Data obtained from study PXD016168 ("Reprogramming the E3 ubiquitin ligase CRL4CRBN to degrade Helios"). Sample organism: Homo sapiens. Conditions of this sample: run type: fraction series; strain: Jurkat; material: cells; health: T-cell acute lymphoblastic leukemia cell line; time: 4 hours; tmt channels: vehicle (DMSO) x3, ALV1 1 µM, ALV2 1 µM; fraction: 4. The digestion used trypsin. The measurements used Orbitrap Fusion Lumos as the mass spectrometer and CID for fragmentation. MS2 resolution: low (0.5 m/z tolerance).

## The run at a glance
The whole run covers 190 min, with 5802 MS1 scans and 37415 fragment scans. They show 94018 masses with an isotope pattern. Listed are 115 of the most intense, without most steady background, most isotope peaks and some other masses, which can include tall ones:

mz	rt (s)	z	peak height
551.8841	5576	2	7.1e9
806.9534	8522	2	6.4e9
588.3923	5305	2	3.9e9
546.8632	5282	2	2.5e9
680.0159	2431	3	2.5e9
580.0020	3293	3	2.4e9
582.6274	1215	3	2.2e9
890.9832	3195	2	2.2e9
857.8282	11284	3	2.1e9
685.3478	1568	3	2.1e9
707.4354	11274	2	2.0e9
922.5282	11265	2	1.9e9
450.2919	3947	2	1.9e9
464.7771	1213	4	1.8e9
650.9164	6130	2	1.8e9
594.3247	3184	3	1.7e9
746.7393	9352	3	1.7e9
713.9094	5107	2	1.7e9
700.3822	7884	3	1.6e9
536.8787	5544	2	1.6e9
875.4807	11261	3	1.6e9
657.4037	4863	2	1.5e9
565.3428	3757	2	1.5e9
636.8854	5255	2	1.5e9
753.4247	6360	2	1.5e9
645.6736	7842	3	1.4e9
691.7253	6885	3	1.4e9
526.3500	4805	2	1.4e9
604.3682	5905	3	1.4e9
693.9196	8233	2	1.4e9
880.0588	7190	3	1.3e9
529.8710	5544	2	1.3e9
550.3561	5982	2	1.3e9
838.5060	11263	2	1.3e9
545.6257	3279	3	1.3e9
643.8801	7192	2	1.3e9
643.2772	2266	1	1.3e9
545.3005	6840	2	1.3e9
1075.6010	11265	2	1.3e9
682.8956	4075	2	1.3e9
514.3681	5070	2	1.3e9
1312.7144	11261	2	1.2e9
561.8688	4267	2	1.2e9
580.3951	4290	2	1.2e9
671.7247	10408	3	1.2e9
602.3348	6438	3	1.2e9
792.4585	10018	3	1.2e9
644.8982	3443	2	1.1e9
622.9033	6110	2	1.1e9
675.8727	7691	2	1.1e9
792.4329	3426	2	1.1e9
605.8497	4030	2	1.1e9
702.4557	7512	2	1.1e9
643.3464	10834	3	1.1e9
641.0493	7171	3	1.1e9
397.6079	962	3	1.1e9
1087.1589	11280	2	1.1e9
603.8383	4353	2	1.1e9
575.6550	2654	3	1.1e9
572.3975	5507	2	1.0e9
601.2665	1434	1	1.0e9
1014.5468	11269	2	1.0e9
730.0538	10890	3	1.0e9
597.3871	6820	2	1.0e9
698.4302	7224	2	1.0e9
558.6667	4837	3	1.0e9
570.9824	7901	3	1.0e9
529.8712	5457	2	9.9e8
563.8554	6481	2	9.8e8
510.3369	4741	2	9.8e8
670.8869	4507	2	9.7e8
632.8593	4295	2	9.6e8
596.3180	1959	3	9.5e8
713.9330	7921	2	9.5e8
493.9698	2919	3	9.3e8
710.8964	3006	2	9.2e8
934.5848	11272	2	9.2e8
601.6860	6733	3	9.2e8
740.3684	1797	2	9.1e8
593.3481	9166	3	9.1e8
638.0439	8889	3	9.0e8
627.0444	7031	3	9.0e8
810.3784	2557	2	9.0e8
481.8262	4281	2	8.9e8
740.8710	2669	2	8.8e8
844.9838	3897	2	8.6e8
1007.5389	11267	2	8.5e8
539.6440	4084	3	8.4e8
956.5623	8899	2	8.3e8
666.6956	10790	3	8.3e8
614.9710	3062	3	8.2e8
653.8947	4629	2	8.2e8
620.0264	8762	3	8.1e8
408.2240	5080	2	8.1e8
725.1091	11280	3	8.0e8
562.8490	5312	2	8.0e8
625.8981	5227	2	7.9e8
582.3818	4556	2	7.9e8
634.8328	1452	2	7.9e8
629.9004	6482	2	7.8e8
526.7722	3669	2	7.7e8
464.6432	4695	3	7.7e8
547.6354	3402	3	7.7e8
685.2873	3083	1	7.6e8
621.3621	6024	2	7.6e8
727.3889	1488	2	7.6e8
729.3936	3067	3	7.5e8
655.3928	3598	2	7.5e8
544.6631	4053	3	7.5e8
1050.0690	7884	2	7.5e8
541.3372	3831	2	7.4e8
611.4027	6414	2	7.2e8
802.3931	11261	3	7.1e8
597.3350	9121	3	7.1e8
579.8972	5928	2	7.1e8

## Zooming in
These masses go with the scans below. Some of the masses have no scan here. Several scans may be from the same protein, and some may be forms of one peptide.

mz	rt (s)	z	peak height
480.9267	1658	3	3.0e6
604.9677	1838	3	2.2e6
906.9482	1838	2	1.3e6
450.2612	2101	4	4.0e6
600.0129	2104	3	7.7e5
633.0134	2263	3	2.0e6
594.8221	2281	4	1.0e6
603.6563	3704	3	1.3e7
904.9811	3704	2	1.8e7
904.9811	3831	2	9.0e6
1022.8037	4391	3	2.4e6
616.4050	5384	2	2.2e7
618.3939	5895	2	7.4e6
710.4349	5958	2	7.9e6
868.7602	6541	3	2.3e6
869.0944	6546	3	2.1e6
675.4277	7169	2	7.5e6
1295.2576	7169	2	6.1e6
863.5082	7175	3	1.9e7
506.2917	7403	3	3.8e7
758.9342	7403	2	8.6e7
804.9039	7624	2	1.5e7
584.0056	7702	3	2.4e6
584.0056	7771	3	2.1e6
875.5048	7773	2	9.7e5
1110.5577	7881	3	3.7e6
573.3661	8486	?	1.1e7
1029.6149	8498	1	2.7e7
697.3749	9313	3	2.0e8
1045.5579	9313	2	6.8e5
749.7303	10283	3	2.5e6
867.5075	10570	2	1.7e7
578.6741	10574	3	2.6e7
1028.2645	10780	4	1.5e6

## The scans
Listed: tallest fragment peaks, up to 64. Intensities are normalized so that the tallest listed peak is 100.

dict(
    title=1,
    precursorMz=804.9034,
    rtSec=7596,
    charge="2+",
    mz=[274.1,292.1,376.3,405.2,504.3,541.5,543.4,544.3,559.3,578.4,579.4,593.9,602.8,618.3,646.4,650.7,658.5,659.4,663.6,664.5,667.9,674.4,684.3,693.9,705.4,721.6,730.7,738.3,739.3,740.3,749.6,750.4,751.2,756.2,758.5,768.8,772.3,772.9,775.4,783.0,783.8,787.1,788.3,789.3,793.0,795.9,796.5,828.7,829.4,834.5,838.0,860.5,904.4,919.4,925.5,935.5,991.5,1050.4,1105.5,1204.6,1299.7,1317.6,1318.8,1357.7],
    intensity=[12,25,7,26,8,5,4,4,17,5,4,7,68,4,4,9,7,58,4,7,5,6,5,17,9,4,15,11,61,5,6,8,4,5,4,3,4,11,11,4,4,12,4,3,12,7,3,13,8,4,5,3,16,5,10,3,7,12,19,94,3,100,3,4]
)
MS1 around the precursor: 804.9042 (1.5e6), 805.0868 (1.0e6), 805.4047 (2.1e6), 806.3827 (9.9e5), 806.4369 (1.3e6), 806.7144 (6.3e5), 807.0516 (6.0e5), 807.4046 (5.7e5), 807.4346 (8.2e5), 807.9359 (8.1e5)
Annotation:
292.1  y2 +C(+57.02)L
405.2  y3 +L
504.3  y4 +V
705.4  y6 +SN
834.5  y7 +E
1050.4  y9 +SE
559.3  b3 +(+229.16)-ETV
646.4  b4 +S
775.4  b5 +E
904.4  b6 +E
991.5  b7 +S
1105.5  b8 +N
1204.6  b9 +V
1317.6  b10 +L
274.1  y2-H2O
1299.7  b10-H2O
795.9  parent-H2O++
1318.8  b10 isotope
Proposed sequence: (+229.16)-ETVSEESNVLC(+57.02)L
Confidence in the match: 99%
From: Elongation factor 2 (EEF2, P13639)

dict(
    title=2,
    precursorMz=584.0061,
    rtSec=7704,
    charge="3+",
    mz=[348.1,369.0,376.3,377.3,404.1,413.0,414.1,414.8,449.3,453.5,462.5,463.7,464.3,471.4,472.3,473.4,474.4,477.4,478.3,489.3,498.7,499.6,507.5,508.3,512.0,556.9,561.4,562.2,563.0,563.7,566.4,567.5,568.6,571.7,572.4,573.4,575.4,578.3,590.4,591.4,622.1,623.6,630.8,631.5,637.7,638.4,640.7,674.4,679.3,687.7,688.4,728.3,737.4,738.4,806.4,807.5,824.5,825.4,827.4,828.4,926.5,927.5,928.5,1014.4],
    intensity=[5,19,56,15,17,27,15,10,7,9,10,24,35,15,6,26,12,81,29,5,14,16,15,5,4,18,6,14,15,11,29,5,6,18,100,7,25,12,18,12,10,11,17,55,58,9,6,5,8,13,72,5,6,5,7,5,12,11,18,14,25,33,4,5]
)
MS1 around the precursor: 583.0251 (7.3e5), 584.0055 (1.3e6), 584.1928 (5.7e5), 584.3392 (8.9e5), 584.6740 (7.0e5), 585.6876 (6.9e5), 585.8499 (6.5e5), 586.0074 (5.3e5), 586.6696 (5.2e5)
Annotation:
376.3  y1 +K(+229.16)
477.4  y2 +T
590.4  y3 +L
737.4  y4 +M(+15.99)
824.5  y5 +S
413.0  y5++
462.5  y6++ +V
512.0  y7++ +V
471.4  b2 +(+229.16)-QI
728.3  b4 +PC(+57.02)
827.4  b5 +V
926.5  b6 +V
463.7  b6++
507.5  b7++ +S
637.7  b9++ +M(+15.99)L
806.4  y5-H2O
631.5  y9-H2O++
578.3  parent-H2O+++
377.3  y1 isotope
472.3  b2 isotope
478.3  y2 isotope
Proposed sequence: (+229.16)-QIPC(+57.02)VVSM(+15.99)LTK(+229.16)
Confidence in the match: 99%
From: Caspase-7 (CASP7, P55210)

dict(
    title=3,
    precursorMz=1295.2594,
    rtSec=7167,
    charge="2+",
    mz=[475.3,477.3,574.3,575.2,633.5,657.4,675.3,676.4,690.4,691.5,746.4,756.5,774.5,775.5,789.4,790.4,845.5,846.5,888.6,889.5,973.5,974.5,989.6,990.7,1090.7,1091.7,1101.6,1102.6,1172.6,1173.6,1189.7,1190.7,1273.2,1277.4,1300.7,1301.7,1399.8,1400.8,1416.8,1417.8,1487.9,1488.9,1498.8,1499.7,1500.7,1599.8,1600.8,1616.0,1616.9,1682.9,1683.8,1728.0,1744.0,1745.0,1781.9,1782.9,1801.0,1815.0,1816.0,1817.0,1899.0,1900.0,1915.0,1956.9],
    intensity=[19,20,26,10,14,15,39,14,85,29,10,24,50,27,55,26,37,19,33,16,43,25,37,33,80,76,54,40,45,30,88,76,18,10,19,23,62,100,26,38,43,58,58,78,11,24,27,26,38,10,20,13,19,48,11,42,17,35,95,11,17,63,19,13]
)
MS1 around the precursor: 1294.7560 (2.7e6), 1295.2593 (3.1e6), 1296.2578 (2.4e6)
Annotation:
477.3  y2 +TK(+229.16)
633.5  y4 +GV
690.4  y5 +G
789.4  y6 +V
888.6  y7 +V
989.6  y8 +T
1090.7  y9 +T
1189.7  y10 +V
1416.8  y12 +QV
1487.9  y13 +A
1616.0  y14 +Q
1744.0  y15 +Q
1815.0  y16 +A
475.3  b3 +(+229.16)-SGT
574.3  b4 +V
675.3  b5 +T
774.5  b6 +V
845.5  b7 +A
973.5  b8 +Q
1101.6  b9 +Q
1172.6  b10 +A
1300.7  b11 +Q
1399.8  b12 +V
1498.8  b13 +V
1599.8  b14 +T
1899.0  b17 +TVV
657.4  b5-H2O
756.5  b6-H2O
1682.9  b15-H2O
1683.8  b15-NH3
1781.9  b16-H2O
746.4  a6
575.2  b4 isotope
676.4  b5 isotope
691.5  y5 isotope
775.5  b6 isotope
790.4  y6 isotope
846.5  b7 isotope
889.5  y7 isotope
974.5  b8 isotope
1102.6  b9 isotope
1173.6  b10 isotope
1190.7  y10 isotope
1600.8  b14 isotope
Proposed sequence: (+229.16)-SGTVTVAQQAQVVTTVVGGVTK(+229.16) via the M+1 peak
Confidence in the match: 98%
From: Host cell factor 1 (HCFC1, P51610)

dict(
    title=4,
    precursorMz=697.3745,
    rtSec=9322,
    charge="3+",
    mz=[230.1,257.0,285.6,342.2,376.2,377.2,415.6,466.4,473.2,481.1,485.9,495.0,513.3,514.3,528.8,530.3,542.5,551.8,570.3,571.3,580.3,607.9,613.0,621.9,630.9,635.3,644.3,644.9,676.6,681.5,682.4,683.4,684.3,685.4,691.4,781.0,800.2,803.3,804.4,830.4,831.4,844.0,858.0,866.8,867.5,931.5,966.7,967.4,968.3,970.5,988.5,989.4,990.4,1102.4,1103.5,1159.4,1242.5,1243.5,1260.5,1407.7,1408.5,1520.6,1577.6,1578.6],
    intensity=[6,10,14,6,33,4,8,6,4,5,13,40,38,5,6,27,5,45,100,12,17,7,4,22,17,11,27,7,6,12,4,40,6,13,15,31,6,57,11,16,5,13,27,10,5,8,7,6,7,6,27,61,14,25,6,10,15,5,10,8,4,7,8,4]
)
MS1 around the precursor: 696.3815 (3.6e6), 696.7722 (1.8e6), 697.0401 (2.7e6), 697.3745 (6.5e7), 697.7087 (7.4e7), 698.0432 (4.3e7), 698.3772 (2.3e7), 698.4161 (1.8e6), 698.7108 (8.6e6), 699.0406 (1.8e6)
Annotation:
376.2  y1 +K(+229.16)
513.3  y2 +H
570.3  y3 +G
285.6  y3++
683.4  y4 +L
342.2  y4++
830.4  y5 +F
931.5  y6 +T
466.4  y6++
988.5  y7 +G
644.3  y9++ +WI
781.0  y12++ +TGD
866.8  y14++ +GD
530.3  b3 +(+229.16)-QGD
803.3  b6 +TGD
989.4  b7 +W
1102.4  b8 +I
1159.4  b9 +G
580.3  b9++
1260.5  b10 +T
630.9  b10++
1407.7  b11 +F
1520.6  b12 +L
1577.6  b13 +G
970.5  y7-H2O
635.3  y9-H2O++
1242.5  b10-H2O
621.9  b10-H2O++
495.0  y7++ or b7++
551.8  b8++ or y8++
858.0  b14++ or y14-H2O++
691.4  parent-H2O+++
377.2  y1 isotope
514.3  y2 isotope
571.3  y3 isotope
684.3  y4 isotope
804.4  b6 isotope
831.4  y5 isotope
990.4  b7 isotope
1103.5  b8 isotope
1408.5  b11 isotope
1578.6  b13 isotope
Proposed sequence: (+229.16)-QGDTGDWIGTFLGHK(+229.16)
Confidence in the match: 99%
From: Serine-threonine kinase receptor-associated protein (STRAP, Q9Y3F4)

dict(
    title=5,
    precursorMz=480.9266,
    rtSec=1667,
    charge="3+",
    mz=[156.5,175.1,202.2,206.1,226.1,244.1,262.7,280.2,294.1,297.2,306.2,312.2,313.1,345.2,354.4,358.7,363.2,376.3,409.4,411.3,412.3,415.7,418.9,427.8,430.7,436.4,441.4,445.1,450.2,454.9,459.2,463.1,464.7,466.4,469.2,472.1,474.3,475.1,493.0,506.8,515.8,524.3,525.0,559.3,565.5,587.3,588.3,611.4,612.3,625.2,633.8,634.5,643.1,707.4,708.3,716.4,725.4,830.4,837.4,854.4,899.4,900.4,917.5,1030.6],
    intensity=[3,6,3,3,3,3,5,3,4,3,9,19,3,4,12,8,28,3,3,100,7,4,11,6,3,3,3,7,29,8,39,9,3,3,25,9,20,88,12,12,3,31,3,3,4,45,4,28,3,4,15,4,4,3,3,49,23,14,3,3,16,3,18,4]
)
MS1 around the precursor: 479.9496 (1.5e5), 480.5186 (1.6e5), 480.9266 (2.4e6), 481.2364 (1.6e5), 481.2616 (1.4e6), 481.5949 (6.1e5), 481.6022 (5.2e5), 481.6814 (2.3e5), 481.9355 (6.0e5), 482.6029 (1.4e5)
Annotation:
175.1  y1 +R
312.2  y2 +H
411.3  y3 +V
206.1  y3++
524.3  y4 +I
262.7  y4++
611.4  y5 +S
306.2  y5++
725.4  y6 +N
363.2  y6++
854.4  y7 +E
427.8  y7++
345.2  b1 +(+229.16)-D
474.3  b2 +E
587.3  b3 +I
716.4  b4 +E
830.4  b5 +N
415.7  b5++
917.5  b6 +S
459.2  b6++
1030.6  b7 +I
515.8  b7++
633.8  b9++ +VH
707.4  y6-H2O
354.4  y6-H2O++
837.4  y7-NH3
418.9  y7-H2O++
899.4  b6-H2O
450.2  b6-H2O++
506.8  b7-H2O++
559.3  a3
475.1  parent-H2O+++
412.3  y3 isotope
588.3  b3 isotope
612.3  y5 isotope
Proposed sequence: (+229.16)-DEIENSIVHR
Confidence in the match: 99%
From: U3 small nucleolar RNA-associated protein 6 homolog (UTP6, Q9NYH9)

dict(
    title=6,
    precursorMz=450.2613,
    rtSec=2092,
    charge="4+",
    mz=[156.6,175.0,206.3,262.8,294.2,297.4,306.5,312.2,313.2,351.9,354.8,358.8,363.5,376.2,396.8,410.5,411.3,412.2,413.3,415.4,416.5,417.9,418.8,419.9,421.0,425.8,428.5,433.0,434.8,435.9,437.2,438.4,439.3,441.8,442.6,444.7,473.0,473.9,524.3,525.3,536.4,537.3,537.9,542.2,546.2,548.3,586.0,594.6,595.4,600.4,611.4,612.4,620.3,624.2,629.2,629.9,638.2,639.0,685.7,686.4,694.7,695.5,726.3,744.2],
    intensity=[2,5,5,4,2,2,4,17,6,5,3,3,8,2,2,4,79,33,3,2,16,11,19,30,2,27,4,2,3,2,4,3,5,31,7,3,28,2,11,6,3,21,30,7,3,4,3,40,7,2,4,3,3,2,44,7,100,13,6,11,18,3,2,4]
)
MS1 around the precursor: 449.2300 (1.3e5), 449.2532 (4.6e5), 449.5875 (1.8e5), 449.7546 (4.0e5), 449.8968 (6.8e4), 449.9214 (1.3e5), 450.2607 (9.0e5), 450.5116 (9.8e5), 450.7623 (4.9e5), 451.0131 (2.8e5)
Compared with scan 5, the neutral mass is about 357.26 Da heavier. Shared peaks include that scan's y1, y2, y3, y4 and y5. Shifted by that mass, divided by the ion's charge: that scan's b5++ to 594.6 (b6++ here), b6++ to 638.2 (b7++ here), b7++ to 694.7 (b8++ here).
Annotation:
175.0  y1 +R
312.2  y2 +H
411.3  y3 +V
524.3  y4 +I
611.4  y5 +S
416.5  b3++ +(+229.16)-K(+229.16)DE
473.0  b4++ +I
537.3  b5++ +E
594.6  b6++ +N
638.2  b7++ +S
694.7  b8++ +I
418.8  y7-H2O++
Proposed sequence: (+229.16)-K(+229.16)DEIENSIVHR
Confidence in the match: 99%
From: U3 small nucleolar RNA-associated protein 6 homolog (UTP6, Q9NYH9)

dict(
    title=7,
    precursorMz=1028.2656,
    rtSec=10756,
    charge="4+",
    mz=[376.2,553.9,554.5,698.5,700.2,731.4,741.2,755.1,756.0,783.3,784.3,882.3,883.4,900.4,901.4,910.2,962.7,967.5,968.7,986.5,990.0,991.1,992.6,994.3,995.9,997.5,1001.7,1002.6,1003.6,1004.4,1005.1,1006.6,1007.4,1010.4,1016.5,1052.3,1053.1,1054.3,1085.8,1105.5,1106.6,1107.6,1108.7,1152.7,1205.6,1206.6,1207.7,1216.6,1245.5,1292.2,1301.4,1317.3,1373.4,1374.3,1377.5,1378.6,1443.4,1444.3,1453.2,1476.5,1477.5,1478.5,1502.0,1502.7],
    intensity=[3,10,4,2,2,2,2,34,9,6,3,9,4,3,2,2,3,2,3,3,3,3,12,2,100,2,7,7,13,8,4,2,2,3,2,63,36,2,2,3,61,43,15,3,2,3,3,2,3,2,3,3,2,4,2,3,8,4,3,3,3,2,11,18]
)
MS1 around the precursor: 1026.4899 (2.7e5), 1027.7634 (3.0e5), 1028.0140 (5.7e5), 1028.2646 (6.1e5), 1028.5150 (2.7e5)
Annotation:
376.2  y1 +K(+229.16)
1106.6  y7
553.9  y7++
1205.6  y8 +V
1003.6  y16++
698.5  b10++
755.1  b11++ +L
1052.3  b17++
1373.4  b23++
1502.0  b26++ +GTV
992.6  y6-NH3
1378.6  b10-NH3
1107.6  y7 isotope
Proposed sequence: (+229.16)-GTNVM(+15.99)VTHYFLPPDDAVPSDDDLGTVPDYNQLK(+229.16) via the M+2 peak
Confidence in the match: 90%
From: Host cell factor 1 (HCFC1, P51610)

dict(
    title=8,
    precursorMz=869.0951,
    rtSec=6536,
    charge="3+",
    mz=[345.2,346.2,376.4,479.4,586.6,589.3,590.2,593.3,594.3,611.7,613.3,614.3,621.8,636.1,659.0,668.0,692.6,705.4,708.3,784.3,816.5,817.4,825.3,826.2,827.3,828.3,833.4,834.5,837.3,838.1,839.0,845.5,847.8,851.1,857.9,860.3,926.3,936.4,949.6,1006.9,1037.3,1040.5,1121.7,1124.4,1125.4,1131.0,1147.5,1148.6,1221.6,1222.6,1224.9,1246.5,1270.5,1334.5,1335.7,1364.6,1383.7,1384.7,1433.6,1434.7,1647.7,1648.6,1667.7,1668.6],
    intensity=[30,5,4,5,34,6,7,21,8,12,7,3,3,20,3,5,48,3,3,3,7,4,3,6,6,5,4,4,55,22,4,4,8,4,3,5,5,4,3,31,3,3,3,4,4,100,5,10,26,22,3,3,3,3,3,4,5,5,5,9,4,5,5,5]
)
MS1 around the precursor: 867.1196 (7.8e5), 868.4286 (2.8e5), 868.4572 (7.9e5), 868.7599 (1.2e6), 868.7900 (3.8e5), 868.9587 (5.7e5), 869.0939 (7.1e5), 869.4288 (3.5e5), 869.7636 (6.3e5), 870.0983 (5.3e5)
Annotation:
593.3  y5
708.3  y6 +D
837.3  y7 +E
936.4  y8 +V
1037.3  y9 +T
1124.4  y10 +S
1221.6  y11 +P
611.7  y11++
1334.5  y12 +L
668.0  y12++
1433.6  y13 +V
1647.7  y15 +VD
1131.0  y20++
345.2  b1 +(+229.16)-D
479.4  b6++
586.6  b8++ +VD
1270.5  b9 +V
636.1  b9++
1383.7  b10 +L
692.6  b10++
784.3  b12++ +PS
1006.9  b16++
825.3  b5-NH3
594.3  y5 isotope
838.1  y7 isotope
1125.4  y10 isotope
1222.6  y11 isotope
1384.7  b10 isotope
Proposed sequence: (+229.16)-DPRDEDVDVLPSTVEDSPFSR via the M+1 peak
Confidence in the match: 99%
From: Treslin (TICRR, Q7Z2Z1)

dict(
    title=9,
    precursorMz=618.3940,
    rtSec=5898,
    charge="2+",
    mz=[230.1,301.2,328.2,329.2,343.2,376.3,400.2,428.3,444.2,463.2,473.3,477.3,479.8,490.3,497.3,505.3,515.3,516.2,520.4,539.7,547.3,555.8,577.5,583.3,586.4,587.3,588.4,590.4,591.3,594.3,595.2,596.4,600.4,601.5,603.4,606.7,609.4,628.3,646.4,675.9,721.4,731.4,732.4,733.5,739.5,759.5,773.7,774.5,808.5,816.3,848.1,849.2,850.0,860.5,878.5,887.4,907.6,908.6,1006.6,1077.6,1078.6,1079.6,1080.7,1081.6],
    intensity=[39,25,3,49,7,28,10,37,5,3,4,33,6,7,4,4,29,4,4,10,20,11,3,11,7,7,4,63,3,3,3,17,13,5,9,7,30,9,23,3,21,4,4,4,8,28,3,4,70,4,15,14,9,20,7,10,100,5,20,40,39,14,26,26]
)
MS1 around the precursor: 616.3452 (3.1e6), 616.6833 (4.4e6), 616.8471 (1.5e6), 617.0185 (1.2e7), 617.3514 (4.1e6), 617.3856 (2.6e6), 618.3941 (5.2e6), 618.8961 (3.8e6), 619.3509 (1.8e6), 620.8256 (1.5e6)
Compared with scan 2, the neutral mass is about 514.22 Da lighter. Shared peaks include scan 2's y1, y2 and y3.
Annotation:
376.3  y1 +K(+229.16)
477.3  y2 +T
590.4  y3 +L
721.4  y4 +M
808.5  y5 +S
907.6  y6 +V
329.2  b1 +(+229.16)-V
428.3  b2 +V
515.3  b3 +S
646.4  b4 +M
759.5  b5 +L
860.5  b6 +T
497.3  b3-H2O
628.3  b4-H2O
301.2  a1
400.2  a2
609.4  parent-H2O++
516.2  b3 isotope
591.3  y3 isotope
908.6  y6 isotope
Proposed sequence: (+229.16)-VVSMLTK(+229.16)
Confidence in the match: 99%
From: Caspase-7 (CASP7, P55210)

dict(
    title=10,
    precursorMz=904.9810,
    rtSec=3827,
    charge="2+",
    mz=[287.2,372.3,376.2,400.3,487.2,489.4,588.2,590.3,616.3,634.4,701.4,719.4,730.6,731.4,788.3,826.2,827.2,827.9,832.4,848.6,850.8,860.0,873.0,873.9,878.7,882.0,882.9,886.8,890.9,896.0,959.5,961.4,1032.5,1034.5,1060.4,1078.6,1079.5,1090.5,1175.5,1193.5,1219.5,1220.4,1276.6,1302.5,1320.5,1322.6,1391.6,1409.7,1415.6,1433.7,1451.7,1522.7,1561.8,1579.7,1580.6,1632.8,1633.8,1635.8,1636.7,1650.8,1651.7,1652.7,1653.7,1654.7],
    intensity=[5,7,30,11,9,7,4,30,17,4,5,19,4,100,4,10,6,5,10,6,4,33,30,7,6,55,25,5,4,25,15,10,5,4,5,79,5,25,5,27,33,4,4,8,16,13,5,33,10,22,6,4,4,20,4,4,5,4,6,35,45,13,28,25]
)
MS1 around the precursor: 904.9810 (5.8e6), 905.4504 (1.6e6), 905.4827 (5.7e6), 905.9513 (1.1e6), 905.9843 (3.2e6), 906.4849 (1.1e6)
Annotation:
376.2  y1 +K(+229.16)
489.4  y2 +L
590.3  y3 +T
719.4  y4 +E
848.6  y5 +E
1078.6  y7 +TT(+27.99)
1193.5  y8 +D
1322.6  y9 +E
1409.7  y10 +S
1522.7  y11 +L
287.2  b1 +(+229.16)-G
400.3  b2 +L
487.2  b3 +S
616.3  b4 +E
731.4  b5 +D
832.4  b6 +T
961.4  b7 +T(+27.99)
1090.5  b8 +E
1219.5  b9 +E
1320.5  b10 +T
1433.7  b11 +L
701.4  y4-H2O
959.5  y6-H2O
1175.5  y8-H2O
1391.6  y10-H2O
1302.5  b10-H2O
1415.6  b11-H2O
372.3  a2
896.0  parent-H2O++
1079.5  y7 isotope
1220.4  b9 isotope
Proposed sequence: (+229.16)-GLSEDTT(+27.99)EETLK(+229.16)
Confidence in the match: 80%
Other possibilities: (+229.16)-GLSEDT(+27.99)TEETLK(+229.16) (10%)
These differ only in where the modification sits.
From: Nucleolin (NCL, P19338)

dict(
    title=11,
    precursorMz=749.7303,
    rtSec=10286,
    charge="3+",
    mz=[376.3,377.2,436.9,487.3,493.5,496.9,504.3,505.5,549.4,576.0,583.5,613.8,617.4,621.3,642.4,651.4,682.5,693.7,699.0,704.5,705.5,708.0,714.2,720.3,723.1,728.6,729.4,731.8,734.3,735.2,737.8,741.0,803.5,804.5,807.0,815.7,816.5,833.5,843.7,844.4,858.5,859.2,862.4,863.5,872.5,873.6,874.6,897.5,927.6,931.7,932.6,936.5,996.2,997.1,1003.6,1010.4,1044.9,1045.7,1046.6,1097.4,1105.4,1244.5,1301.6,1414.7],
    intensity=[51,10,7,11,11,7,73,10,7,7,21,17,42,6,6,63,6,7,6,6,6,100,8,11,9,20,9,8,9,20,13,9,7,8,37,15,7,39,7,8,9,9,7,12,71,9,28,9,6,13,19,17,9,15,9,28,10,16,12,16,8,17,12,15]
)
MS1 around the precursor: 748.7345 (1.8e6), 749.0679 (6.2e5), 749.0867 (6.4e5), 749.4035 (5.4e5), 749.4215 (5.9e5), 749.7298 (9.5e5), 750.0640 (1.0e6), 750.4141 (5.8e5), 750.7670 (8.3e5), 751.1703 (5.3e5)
Annotation:
376.3  y1 +K(+229.16)
504.3  y2 +Q
617.4  y3 +L
833.5  y5 +SE
1003.6  y7 +GI
576.0  y8++ +F
897.5  b6
1010.4  b7 +L
1097.4  b8 +S
549.4  b8++
1244.5  b9 +F
1301.6  b10 +G
651.4  b10++
1414.7  b11 +I
708.0  b11++
872.5  b14++ +SEL
936.5  b15++ +Q
487.3  y2-NH3
613.8  b9-H2O++
642.4  b10-H2O++
699.0  b11-H2O++
807.0  b13-H2O++
863.5  b14-H2O++
927.6  b15-H2O++
377.2  y1 isotope
505.5  y2 isotope
Proposed sequence: (+229.16)-NDFM(+15.99)GSLSFGISELQK(+229.16)
Confidence in the match: 99%
From: Protein kinase C beta type (PRKCB, P05771)

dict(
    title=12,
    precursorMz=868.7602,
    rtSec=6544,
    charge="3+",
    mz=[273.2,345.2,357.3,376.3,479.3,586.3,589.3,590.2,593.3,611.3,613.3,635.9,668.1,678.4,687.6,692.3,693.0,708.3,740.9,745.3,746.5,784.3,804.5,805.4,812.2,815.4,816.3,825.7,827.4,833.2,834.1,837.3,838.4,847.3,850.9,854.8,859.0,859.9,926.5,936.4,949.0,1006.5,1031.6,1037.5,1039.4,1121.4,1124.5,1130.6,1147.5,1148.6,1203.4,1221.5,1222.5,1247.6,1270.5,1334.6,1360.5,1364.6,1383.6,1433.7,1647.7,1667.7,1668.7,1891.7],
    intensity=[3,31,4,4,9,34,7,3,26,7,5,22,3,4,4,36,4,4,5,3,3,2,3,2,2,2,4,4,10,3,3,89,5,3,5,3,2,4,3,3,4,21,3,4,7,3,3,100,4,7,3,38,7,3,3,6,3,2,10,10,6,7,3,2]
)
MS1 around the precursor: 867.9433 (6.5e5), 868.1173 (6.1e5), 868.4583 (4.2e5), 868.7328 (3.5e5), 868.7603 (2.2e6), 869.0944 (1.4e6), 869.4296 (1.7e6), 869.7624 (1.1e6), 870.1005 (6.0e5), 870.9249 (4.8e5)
Annotation:
593.3  y5
837.3  y7 +ED
936.4  y8 +V
1037.5  y9 +T
1124.5  y10 +S
1221.5  y11 +P
611.3  y11++
1334.6  y12 +L
668.1  y12++
1433.7  y13 +V
1647.7  y15 +VD
1130.6  y20++
345.2  b1 +(+229.16)-D
357.3  b4++ +PRD
479.3  b6++ +ED
586.3  b8++ +VD
1270.5  b9 +V
635.9  b9++
1383.6  b10 +L
692.3  b10++
740.9  b11++ +P
784.3  b12++ +S
949.0  b15++ +TVE
1006.5  b16++ +D
815.4  y15-H2O++
1039.4  b7-NH3
838.4  y7 isotope
1222.5  y11 isotope
Proposed sequence: (+229.16)-DPRDEDVDVLPSTVEDSPFSR
Confidence in the match: 99%
From: Treslin (TICRR, Q7Z2Z1)

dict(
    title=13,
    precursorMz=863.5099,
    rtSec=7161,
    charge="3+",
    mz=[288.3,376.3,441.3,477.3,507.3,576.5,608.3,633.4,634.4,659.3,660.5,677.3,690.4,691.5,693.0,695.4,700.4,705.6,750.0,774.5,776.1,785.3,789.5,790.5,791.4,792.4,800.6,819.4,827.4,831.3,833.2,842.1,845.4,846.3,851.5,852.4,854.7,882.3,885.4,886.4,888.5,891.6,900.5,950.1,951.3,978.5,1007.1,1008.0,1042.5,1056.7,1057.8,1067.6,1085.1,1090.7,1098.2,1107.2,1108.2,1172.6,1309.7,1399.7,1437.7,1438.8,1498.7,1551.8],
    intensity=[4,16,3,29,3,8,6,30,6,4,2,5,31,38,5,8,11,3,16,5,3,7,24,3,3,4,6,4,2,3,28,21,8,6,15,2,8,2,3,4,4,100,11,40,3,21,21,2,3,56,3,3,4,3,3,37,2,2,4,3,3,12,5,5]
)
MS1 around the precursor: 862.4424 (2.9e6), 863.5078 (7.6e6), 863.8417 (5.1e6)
Annotation:
376.3  y1 +K(+229.16)
477.3  y2 +T
576.5  y3 +V
633.4  y4 +G
690.4  y5 +G
789.5  y6 +V
888.5  y7 +V
1090.7  y9 +TT
774.5  b6
845.4  b7 +A
1172.6  b10 +QQA
1399.7  b12 +QV
750.0  b13++ +V
800.6  b14++ +T
900.5  b16++ +TV
950.1  b17++ +V
978.5  b18++ +G
1007.1  b19++ +G
1056.7  b20++ +V
1107.2  b21++ +T
827.4  b7-H2O
691.5  b12-H2O++
842.1  b15-H2O++
891.6  b16-H2O++
1098.2  b21-H2O++
634.4  y4 isotope
790.5  y6 isotope
Proposed sequence: (+229.16)-SGTVTVAQQAQVVTTVVGGVTK(+229.16)
Confidence in the match: 99%
From: Host cell factor 1 (HCFC1, P51610)

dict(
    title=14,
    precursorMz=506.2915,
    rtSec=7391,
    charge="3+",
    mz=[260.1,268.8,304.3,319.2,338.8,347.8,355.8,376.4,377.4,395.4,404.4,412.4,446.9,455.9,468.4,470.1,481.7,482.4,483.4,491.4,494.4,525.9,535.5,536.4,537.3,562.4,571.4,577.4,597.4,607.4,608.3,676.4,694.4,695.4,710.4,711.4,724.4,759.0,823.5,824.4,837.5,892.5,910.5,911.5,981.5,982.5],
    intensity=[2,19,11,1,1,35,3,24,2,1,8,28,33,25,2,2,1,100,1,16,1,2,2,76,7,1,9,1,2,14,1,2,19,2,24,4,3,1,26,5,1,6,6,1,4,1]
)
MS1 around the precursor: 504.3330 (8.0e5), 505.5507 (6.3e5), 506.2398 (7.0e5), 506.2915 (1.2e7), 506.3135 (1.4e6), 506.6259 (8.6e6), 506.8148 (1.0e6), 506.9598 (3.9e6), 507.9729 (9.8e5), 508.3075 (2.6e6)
Annotation:
376.4  y1 +K(+229.16)
536.4  y2 +C(+57.02)
268.8  y2++
607.4  y3 +A
304.3  y3++
694.4  y4 +S
347.8  y4++
404.4  y5++ +I
597.4  b3 +(+229.16)-GYF
710.4  b4 +L
355.8  b4++
823.5  b5 +I
412.4  b5++
910.5  b6 +S
455.9  b6++
981.5  b7 +A
491.4  b7++
571.4  b8++ +C(+57.02)
892.5  b6-H2O
446.9  b6-H2O++
482.4  b7-H2O++
377.4  y1 isotope
537.3  y2 isotope
608.3  y3 isotope
695.4  y4 isotope
711.4  b4 isotope
824.4  b5 isotope
911.5  b6 isotope
982.5  b7 isotope
Proposed sequence: (+229.16)-GYFLISAC(+57.02)K(+229.16)
Confidence in the match: 99%
From: Serine-threonine kinase receptor-associated protein (STRAP, Q9Y3F4)

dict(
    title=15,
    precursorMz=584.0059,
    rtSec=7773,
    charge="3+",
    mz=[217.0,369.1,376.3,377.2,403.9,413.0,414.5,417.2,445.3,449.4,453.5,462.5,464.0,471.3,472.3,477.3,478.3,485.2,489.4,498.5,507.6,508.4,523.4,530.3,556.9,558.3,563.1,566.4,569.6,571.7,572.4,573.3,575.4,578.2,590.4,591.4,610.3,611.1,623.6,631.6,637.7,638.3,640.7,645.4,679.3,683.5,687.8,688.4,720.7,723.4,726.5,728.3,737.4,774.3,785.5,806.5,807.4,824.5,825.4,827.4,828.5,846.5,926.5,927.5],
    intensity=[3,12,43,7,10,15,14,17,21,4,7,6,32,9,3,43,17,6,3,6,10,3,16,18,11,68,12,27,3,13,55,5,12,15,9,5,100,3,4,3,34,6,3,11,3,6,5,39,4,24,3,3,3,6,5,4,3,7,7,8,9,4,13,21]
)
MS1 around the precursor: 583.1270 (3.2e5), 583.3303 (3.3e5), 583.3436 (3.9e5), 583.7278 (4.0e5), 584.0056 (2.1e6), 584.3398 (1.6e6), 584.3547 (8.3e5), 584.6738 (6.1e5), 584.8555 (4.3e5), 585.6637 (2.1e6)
Same precursor as scan 2. The peaks in common include scan 2's b9++, y1, y2, y3, y4, y5, y5++ and y6++.
Annotation:
376.3  y1 +K(+229.16)
477.3  y2 +T
590.4  y3 +L
737.4  y4 +M(+15.99)
824.5  y5 +S
413.0  y5++
462.5  y6++ +V
471.3  b2 +(+229.16)-QI
728.3  b4 +PC(+57.02)
827.4  b5 +V
414.5  b5++
926.5  b6 +V
464.0  b6++
507.6  b7++ +S
637.7  b9++ +M(+15.99)L
403.9  y5-H2O++
578.2  parent-H2O+++
377.2  y1 isotope
472.3  b2 isotope
478.3  y2 isotope
591.4  y3 isotope
Proposed sequence: (+229.16)-QIPC(+57.02)VVSM(+15.99)LTK(+229.16)
Confidence in the match: 99%
From: Caspase-7 (CASP7, P55210)

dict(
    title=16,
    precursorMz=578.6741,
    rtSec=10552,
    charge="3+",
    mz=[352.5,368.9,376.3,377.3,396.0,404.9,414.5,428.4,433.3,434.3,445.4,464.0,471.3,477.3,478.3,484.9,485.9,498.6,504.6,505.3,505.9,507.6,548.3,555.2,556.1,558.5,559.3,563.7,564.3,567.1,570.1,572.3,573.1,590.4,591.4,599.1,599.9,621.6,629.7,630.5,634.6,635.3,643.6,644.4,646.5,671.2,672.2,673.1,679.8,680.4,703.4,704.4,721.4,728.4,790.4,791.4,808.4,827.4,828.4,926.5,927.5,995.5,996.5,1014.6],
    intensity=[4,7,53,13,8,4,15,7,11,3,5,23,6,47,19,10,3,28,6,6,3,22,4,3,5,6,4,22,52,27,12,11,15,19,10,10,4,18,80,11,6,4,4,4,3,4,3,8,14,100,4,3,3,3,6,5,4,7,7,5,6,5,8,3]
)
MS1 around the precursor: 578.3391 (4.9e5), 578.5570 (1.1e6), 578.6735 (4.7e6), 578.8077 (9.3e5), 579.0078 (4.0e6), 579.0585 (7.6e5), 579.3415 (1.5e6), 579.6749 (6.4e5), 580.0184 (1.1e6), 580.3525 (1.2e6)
Compared with scan 15, this peptide measures about 16.00 Da lighter. The peaks in common include scan 15's b5, b5++, b6, b6++, b7++, y1, y2 and y3. Shifted by that mass, divided by the ion's charge: scan 15's b9++ to 629.7, y4 to 721.4, y5 to 808.4.
Annotation:
376.3  y1 +K(+229.16)
477.3  y2 +T
590.4  y3 +L
721.4  y4 +M
808.4  y5 +S
471.3  b2 +(+229.16)-QI
728.4  b4 +PC(+57.02)
827.4  b5 +V
414.5  b5++
926.5  b6 +V
464.0  b6++
507.6  b7++ +S
629.7  b9++ +ML
396.0  y5-H2O++
498.6  b7-H2O++
563.7  b8-H2O++
377.3  y1 isotope
478.3  y2 isotope
Proposed sequence: (+229.16)-QIPC(+57.02)VVSMLTK(+229.16)
Confidence in the match: 99%
From: Caspase-7 (CASP7, P55210)

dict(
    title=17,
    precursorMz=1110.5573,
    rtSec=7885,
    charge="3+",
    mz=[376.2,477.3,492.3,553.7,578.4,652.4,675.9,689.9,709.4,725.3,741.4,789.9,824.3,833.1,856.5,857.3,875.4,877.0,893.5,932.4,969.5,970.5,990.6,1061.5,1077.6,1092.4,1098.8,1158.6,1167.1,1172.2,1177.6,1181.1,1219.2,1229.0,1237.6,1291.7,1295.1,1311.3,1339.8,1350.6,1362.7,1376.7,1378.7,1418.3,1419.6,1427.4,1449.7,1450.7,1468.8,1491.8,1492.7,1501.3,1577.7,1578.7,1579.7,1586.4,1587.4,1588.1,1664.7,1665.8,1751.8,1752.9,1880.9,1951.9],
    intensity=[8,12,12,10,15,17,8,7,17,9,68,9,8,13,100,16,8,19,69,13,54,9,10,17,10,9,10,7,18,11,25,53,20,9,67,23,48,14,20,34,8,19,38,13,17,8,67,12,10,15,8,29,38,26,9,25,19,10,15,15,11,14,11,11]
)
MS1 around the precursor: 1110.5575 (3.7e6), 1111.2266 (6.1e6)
Annotation:
376.2  y1 +K(+229.16)
477.3  y2 +T
578.4  y3 +T
741.4  y4 +Y
856.5  y5 +D
969.5  y6 +I
553.7  y7++ +H
1177.6  y8 +A
1291.7  y9 +N
1378.7  y10 +S
689.9  y10++
1491.8  y11 +L
789.9  y12++ +S
1752.9  y14 +SS
877.0  y14++
1880.9  y15 +Q
990.6  y16++ +V
1219.2  y20++
1311.3  y22++ +PS
1339.8  y23++ +G
1419.6  y24++ +C(+57.02)
1501.3  y25++ +Y
492.3  b2 +(+229.16)-VY
652.4  b3 +C(+57.02)
709.4  b4 +G
893.5  b6 +PS
1077.6  b8 +PS
1350.6  b10 +C(+57.02)L
675.9  b10++
1449.7  b11 +V
725.3  b11++
1577.7  b12 +Q
1664.7  b13 +S
833.1  b13++
1751.8  b14 +S
1951.9  b16 +SL
1181.1  b20++
1295.1  b22++ +ID
1376.7  b23++ +Y
1427.4  b24++ +T
875.4  b6-H2O
1172.2  b20-H2O++
1418.3  b24-H2O++
1468.8  b25-H2O++
1237.6  b21++ or b9
857.3  y5 isotope
970.5  y6 isotope
1450.7  b11 isotope
1492.7  y11 isotope
Proposed sequence: (+229.16)-VYC(+57.02)GPSPSC(+57.02)LVQSSSLSNAHIDYTTK(+229.16)
Confidence in the match: 99%
From: Host cell factor 1 (HCFC1, P51610)

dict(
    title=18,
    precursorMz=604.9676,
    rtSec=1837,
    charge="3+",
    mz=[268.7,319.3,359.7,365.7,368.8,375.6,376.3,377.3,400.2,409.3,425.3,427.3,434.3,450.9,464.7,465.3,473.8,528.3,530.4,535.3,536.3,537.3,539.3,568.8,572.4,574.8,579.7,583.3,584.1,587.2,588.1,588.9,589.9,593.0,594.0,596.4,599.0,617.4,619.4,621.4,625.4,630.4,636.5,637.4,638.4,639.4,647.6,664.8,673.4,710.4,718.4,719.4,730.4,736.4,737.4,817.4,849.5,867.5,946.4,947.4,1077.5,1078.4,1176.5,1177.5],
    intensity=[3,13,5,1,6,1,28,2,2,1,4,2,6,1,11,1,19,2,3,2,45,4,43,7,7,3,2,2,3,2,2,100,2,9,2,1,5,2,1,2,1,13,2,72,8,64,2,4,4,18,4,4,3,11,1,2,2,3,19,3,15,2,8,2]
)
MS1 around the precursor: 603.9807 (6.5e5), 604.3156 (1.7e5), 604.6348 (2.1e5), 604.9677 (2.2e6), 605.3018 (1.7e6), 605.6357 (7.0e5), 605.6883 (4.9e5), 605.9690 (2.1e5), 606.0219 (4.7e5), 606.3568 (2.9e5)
Annotation:
376.3  y1 +K(+229.16)
536.3  y2 +C(+57.02)
268.7  y2++
637.4  y3 +T
319.3  y3++
736.4  y4 +V
368.8  y4++
867.5  y5 +M
434.3  y5++
673.4  b4
730.4  b5 +G
817.4  b6 +S
946.4  b7 +E
473.8  b7++
1077.5  b8 +M
539.3  b8++
1176.5  b9 +V
588.9  b9++
639.4  b10++ +T
718.4  y4-H2O
400.2  b6-H2O++
464.7  b7-H2O++
530.4  b8-H2O++
579.7  b9-H2O++
630.4  b10-H2O++
710.4  b11-H2O++
377.3  y1 isotope
537.3  y2 isotope
638.4  y3 isotope
737.4  y4 isotope
947.4  b7 isotope
1078.4  b8 isotope
1177.5  b9 isotope
Proposed sequence: (+229.16)-EDAQGSEMVTC(+57.02)K(+229.16)
Confidence in the match: 99%
From: Gigaxonin (GAN, Q9H2C0)

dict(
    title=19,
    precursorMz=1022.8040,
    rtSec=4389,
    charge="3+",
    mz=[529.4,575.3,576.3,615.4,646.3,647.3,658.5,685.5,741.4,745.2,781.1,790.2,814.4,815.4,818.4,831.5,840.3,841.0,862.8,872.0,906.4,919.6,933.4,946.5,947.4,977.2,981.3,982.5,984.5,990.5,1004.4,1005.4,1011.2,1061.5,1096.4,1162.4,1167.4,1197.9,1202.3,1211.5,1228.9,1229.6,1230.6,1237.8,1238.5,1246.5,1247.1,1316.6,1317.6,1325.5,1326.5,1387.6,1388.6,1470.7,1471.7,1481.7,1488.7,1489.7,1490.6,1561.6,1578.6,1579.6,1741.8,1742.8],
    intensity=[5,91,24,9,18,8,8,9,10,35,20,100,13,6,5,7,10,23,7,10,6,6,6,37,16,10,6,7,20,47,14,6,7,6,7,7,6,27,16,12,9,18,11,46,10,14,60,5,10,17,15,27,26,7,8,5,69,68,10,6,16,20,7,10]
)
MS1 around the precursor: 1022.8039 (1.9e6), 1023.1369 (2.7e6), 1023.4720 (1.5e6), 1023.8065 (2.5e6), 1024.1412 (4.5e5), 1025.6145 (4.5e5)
Annotation:
575.3  y5
646.3  y6 +A
814.4  y8 +PA
981.3  y9 +S(+79.97)
1096.4  y10 +D
1167.4  y11 +A
1325.5  y13 +GT
1481.7  y15 +GV
741.4  y15++
1578.6  y16 +P
790.2  y16++
840.3  y17++ +T
919.6  y19++ +SA
529.4  b3 +(+229.16)-SIV
658.5  b4 +E
818.4  b5 +C(+57.02)
946.5  b6 +Q
1229.6  b9 +PDA
615.4  b9++
1316.6  b10 +S
1387.6  b11 +A
1488.7  b12 +T
1741.8  b15 +PGV
1246.5  b23++
1561.6  y16-NH3
831.5  y17-H2O++
906.4  y20-H3PO4++
1470.7  b12-H2O
1471.7  b12-NH3
977.2  b18-H2O++
1162.4  b22-H3PO4++
1197.9  b23-H3PO4++
1237.8  b23-H2O++
990.5  parent-H3PO4+++
576.3  y5 isotope
647.3  y6 isotope
815.4  y8 isotope
947.4  b6 isotope
1230.6  b9 isotope
1326.5  y13 isotope
1388.6  b11 isotope
1489.7  b12 isotope
1579.6  y16 isotope
Proposed sequence: (+229.16)-SIVEC(+57.02)QPDASATPGVGTADS(+79.97)PAAPTDSR
Confidence in the match: 98%
From: Treslin (TICRR, Q7Z2Z1)

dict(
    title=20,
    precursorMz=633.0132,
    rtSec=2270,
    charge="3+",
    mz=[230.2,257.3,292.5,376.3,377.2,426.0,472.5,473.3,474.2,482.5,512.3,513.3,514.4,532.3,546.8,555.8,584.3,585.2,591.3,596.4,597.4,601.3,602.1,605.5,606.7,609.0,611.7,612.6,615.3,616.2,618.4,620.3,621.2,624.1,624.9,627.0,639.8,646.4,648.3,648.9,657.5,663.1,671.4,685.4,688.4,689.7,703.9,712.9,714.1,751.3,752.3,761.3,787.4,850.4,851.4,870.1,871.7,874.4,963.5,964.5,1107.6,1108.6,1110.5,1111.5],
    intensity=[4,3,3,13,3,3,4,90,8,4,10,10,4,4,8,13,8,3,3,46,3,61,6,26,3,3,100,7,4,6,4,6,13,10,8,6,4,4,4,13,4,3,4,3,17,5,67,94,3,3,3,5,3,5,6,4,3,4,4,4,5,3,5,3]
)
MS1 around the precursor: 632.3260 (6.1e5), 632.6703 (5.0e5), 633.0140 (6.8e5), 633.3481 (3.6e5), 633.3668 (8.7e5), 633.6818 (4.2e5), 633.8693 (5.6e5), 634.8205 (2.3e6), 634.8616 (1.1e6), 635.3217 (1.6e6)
Annotation:
376.3  y1 +K(+229.16)
473.3  y2 +P
601.3  y3 +Q
688.4  y4 +S
787.4  y5 +V
512.3  b7++
1110.5  b8 +S
555.8  b8++
605.5  b9++ +V
648.9  b10++ +S
712.9  b11++ +Q
761.3  b12++ +P
671.4  y4-NH3
546.8  b8-H2O++
596.4  b9-H2O++
703.9  b11-H2O++
685.4  a5
584.3  y3-NH3 or y8-NH3++
377.2  y1 isotope
474.2  y2 isotope
1111.5  b8 isotope
Proposed sequence: (+229.16)-THSASFYSVSQPK(+229.16)
Confidence in the match: 99%
From: Treslin (TICRR, Q7Z2Z1)

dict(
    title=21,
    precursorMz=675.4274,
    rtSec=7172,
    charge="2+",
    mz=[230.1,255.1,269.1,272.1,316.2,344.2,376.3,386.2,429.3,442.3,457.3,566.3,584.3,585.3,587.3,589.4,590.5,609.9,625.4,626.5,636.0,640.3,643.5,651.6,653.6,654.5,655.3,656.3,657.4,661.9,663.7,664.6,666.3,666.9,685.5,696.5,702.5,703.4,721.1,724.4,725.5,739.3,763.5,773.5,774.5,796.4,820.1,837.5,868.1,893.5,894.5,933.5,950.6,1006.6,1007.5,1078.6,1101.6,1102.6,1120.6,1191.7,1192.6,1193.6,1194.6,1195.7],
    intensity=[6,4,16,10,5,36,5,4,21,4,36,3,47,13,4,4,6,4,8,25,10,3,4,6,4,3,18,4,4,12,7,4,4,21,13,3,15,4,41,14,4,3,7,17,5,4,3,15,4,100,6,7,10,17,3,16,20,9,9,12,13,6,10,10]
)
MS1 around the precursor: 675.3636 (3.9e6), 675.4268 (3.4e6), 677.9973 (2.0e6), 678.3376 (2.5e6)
Annotation:
272.1  y2 +PR
626.5  y5 +LLQ
796.4  y7 +AV
893.5  y8 +P
1006.6  y9 +L
344.2  b1 +(+229.16)-N
457.3  b2 +L
625.4  b4 +PA
724.4  b5 +V
837.5  b6 +L
950.6  b7 +L
1078.6  b8 +Q
255.1  y2-NH3
933.5  b7-NH3
316.2  a1
429.3  a2
696.5  a5
894.5  y8 isotope
1007.5  y9 isotope
Proposed sequence: (+229.16)-NLPAVLLQPR
Confidence in the match: 99%
From: Host cell factor 1 (HCFC1, P51610)

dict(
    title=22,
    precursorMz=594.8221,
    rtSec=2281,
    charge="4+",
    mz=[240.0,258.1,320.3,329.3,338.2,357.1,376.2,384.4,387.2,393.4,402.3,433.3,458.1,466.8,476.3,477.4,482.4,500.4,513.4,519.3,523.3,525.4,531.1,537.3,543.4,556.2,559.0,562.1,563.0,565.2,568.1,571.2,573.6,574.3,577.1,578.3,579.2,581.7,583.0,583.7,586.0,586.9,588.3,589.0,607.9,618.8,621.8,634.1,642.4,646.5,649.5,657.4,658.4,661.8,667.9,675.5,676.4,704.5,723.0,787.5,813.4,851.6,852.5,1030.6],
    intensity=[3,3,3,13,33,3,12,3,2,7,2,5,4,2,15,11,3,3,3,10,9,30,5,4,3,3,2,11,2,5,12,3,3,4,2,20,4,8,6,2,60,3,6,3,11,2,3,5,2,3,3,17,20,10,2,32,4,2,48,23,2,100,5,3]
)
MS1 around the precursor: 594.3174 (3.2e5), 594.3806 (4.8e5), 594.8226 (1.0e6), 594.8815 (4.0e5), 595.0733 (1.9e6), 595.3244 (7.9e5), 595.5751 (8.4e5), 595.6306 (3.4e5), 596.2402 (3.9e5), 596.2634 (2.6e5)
Annotation:
376.2  y1 +K(+229.16)
578.3  y3 +TT
675.5  y4 +P
338.2  y4++
607.9  b8++
723.0  b10++ +TE
787.5  b11++ +E
851.6  b12++ +Q
657.4  y4-H2O
658.4  b9++ or y4-NH3
579.2  y3 isotope
676.4  y4 isotope
Proposed sequence: (+229.16)-RELEIESQTEEQPTTK(+229.16)
Confidence in the match: 99%
From: U3 small nucleolar RNA-associated protein 6 homolog (UTP6, Q9NYH9)

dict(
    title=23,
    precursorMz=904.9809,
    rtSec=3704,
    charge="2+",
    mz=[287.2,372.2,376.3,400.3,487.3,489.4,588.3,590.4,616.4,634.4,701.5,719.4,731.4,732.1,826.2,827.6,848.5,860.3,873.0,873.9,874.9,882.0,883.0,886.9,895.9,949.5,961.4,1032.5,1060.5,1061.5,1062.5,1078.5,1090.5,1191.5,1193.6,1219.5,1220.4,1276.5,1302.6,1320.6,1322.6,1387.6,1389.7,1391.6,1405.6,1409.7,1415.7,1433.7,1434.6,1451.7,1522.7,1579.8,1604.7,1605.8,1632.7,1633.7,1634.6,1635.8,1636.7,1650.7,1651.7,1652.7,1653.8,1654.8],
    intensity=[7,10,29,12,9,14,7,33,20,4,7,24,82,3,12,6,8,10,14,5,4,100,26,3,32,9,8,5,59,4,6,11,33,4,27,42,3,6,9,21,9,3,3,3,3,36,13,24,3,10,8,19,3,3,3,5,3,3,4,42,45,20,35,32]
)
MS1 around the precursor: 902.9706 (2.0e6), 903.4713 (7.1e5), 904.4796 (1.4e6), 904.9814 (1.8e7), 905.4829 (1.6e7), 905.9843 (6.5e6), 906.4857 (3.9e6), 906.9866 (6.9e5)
Annotation:
376.3  y1 +K(+229.16)
489.4  y2 +L
590.4  y3 +T
719.4  y4 +E
848.5  y5 +E
949.5  y6 +T
1078.5  y7 +T(+27.99)
1193.6  y8 +D
1322.6  y9 +E
1409.7  y10 +S
1522.7  y11 +L
287.2  b1 +(+229.16)-G
400.3  b2 +L
487.3  b3 +S
616.4  b4 +E
731.4  b5 +D
860.3  b6 +T(+27.99)
961.4  b7 +T
1090.5  b8 +E
1219.5  b9 +E
1320.6  b10 +T
1433.7  b11 +L
701.5  y4-H2O
1391.6  y10-H2O
1302.6  b10-H2O
1415.7  b11-H2O
372.2  a2
588.3  a4
1062.5  a8
1191.5  a9
1405.6  a11
895.9  parent-H2O++
1220.4  b9 isotope
1434.6  b11 isotope
Proposed sequence: (+229.16)-GLSEDT(+27.99)TEETLK(+229.16)
Confidence in the match: 90%
From: Nucleolin (NCL, P19338)

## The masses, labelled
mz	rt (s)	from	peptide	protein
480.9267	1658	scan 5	(+229.16)-DEIENSIVHR	UTP6
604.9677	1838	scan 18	(+229.16)-EDAQGSEMVTC(+57.02)K(+229.16)	GAN
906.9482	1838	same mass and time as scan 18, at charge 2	(+229.16)-EDAQGSEMVTC(+57.02)K(+229.16)	GAN
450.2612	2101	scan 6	(+229.16)-K(+229.16)DEIENSIVHR	UTP6
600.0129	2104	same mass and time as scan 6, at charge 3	(+229.16)-K(+229.16)DEIENSIVHR	UTP6
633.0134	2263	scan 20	(+229.16)-THSASFYSVSQPK(+229.16)	TICRR
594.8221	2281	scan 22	(+229.16)-RELEIESQTEEQPTTK(+229.16)	UTP6
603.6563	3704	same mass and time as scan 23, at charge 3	(+229.16)-GLSEDT(+27.99)TEETLK(+229.16)	NCL
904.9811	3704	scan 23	(+229.16)-GLSEDT(+27.99)TEETLK(+229.16)	NCL
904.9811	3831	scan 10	(+229.16)-GLSEDTT(+27.99)EETLK(+229.16) (site uncertain)	NCL
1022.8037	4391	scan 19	(+229.16)-SIVEC(+57.02)QPDASATPGVGTADS(+79.97)PAAPTDSR	TICRR
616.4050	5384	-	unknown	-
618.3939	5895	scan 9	(+229.16)-VVSMLTK(+229.16)	CASP7
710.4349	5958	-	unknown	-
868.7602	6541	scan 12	(+229.16)-DPRDEDVDVLPSTVEDSPFSR	TICRR
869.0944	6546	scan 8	(+229.16)-DPRDEDVDVLPSTVEDSPFSR via the M+1 peak	TICRR
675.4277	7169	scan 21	(+229.16)-NLPAVLLQPR	HCFC1
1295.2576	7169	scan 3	(+229.16)-SGTVTVAQQAQVVTTVVGGVTK(+229.16) via the M+1 peak	HCFC1
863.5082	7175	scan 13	(+229.16)-SGTVTVAQQAQVVTTVVGGVTK(+229.16)	HCFC1
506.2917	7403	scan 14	(+229.16)-GYFLISAC(+57.02)K(+229.16)	STRAP
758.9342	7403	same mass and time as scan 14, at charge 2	(+229.16)-GYFLISAC(+57.02)K(+229.16)	STRAP
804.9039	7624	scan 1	(+229.16)-ETVSEESNVLC(+57.02)L	EEF2
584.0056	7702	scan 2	(+229.16)-QIPC(+57.02)VVSM(+15.99)LTK(+229.16)	CASP7
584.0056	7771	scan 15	(+229.16)-QIPC(+57.02)VVSM(+15.99)LTK(+229.16)	CASP7
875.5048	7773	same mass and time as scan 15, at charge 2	(+229.16)-QIPC(+57.02)VVSM(+15.99)LTK(+229.16)	CASP7
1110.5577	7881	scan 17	(+229.16)-VYC(+57.02)GPSPSC(+57.02)LVQSSSLSNAHIDYTTK(+229.16)	HCFC1
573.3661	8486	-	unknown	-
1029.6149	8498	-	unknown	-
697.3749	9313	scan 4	(+229.16)-QGDTGDWIGTFLGHK(+229.16)	STRAP
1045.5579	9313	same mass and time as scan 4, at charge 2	(+229.16)-QGDTGDWIGTFLGHK(+229.16)	STRAP
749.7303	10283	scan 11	(+229.16)-NDFM(+15.99)GSLSFGISELQK(+229.16)	PRKCB
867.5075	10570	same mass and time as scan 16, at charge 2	(+229.16)-QIPC(+57.02)VVSMLTK(+229.16)	CASP7
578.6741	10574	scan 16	(+229.16)-QIPC(+57.02)VVSMLTK(+229.16)	CASP7
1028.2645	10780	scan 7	(+229.16)-GTNVM(+15.99)VTHYFLPPDDAVPSDDDLGTVPDYNQLK(+229.16) via the M+2 peak	HCFC1

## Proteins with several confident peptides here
- Scans 2, 9, 15 and 16: 2 peptides of Caspase-7 (CASP7, P55210). These scans cover residues 287-297 of its 303 residues.
- Scans 3, 7, 13, 17 and 21: 4 peptides of Host cell factor 1 (HCFC1, P51610). These scans cover residues 9-18, 638-659, 1820-1852 and 1951-1976 of its 2035 residues.
- Scans 4 and 14: 2 peptides of Serine-threonine kinase receptor-associated protein (STRAP, Q9Y3F4). These scans cover residues 29-37 and 45-59 of its 350 residues.
- Scans 5, 6 and 22: 3 peptides of U3 small nucleolar RNA-associated protein 6 homolog (UTP6, Q9NYH9). These scans cover residues 81-91 and 280-295 of its 597 residues.
- Scans 8, 12, 19 and 20: 3 peptides of Treslin (TICRR, Q7Z2Z1). These scans cover residues 1024-1036, 1394-1421 and 1865-1885 of its 1910 residues.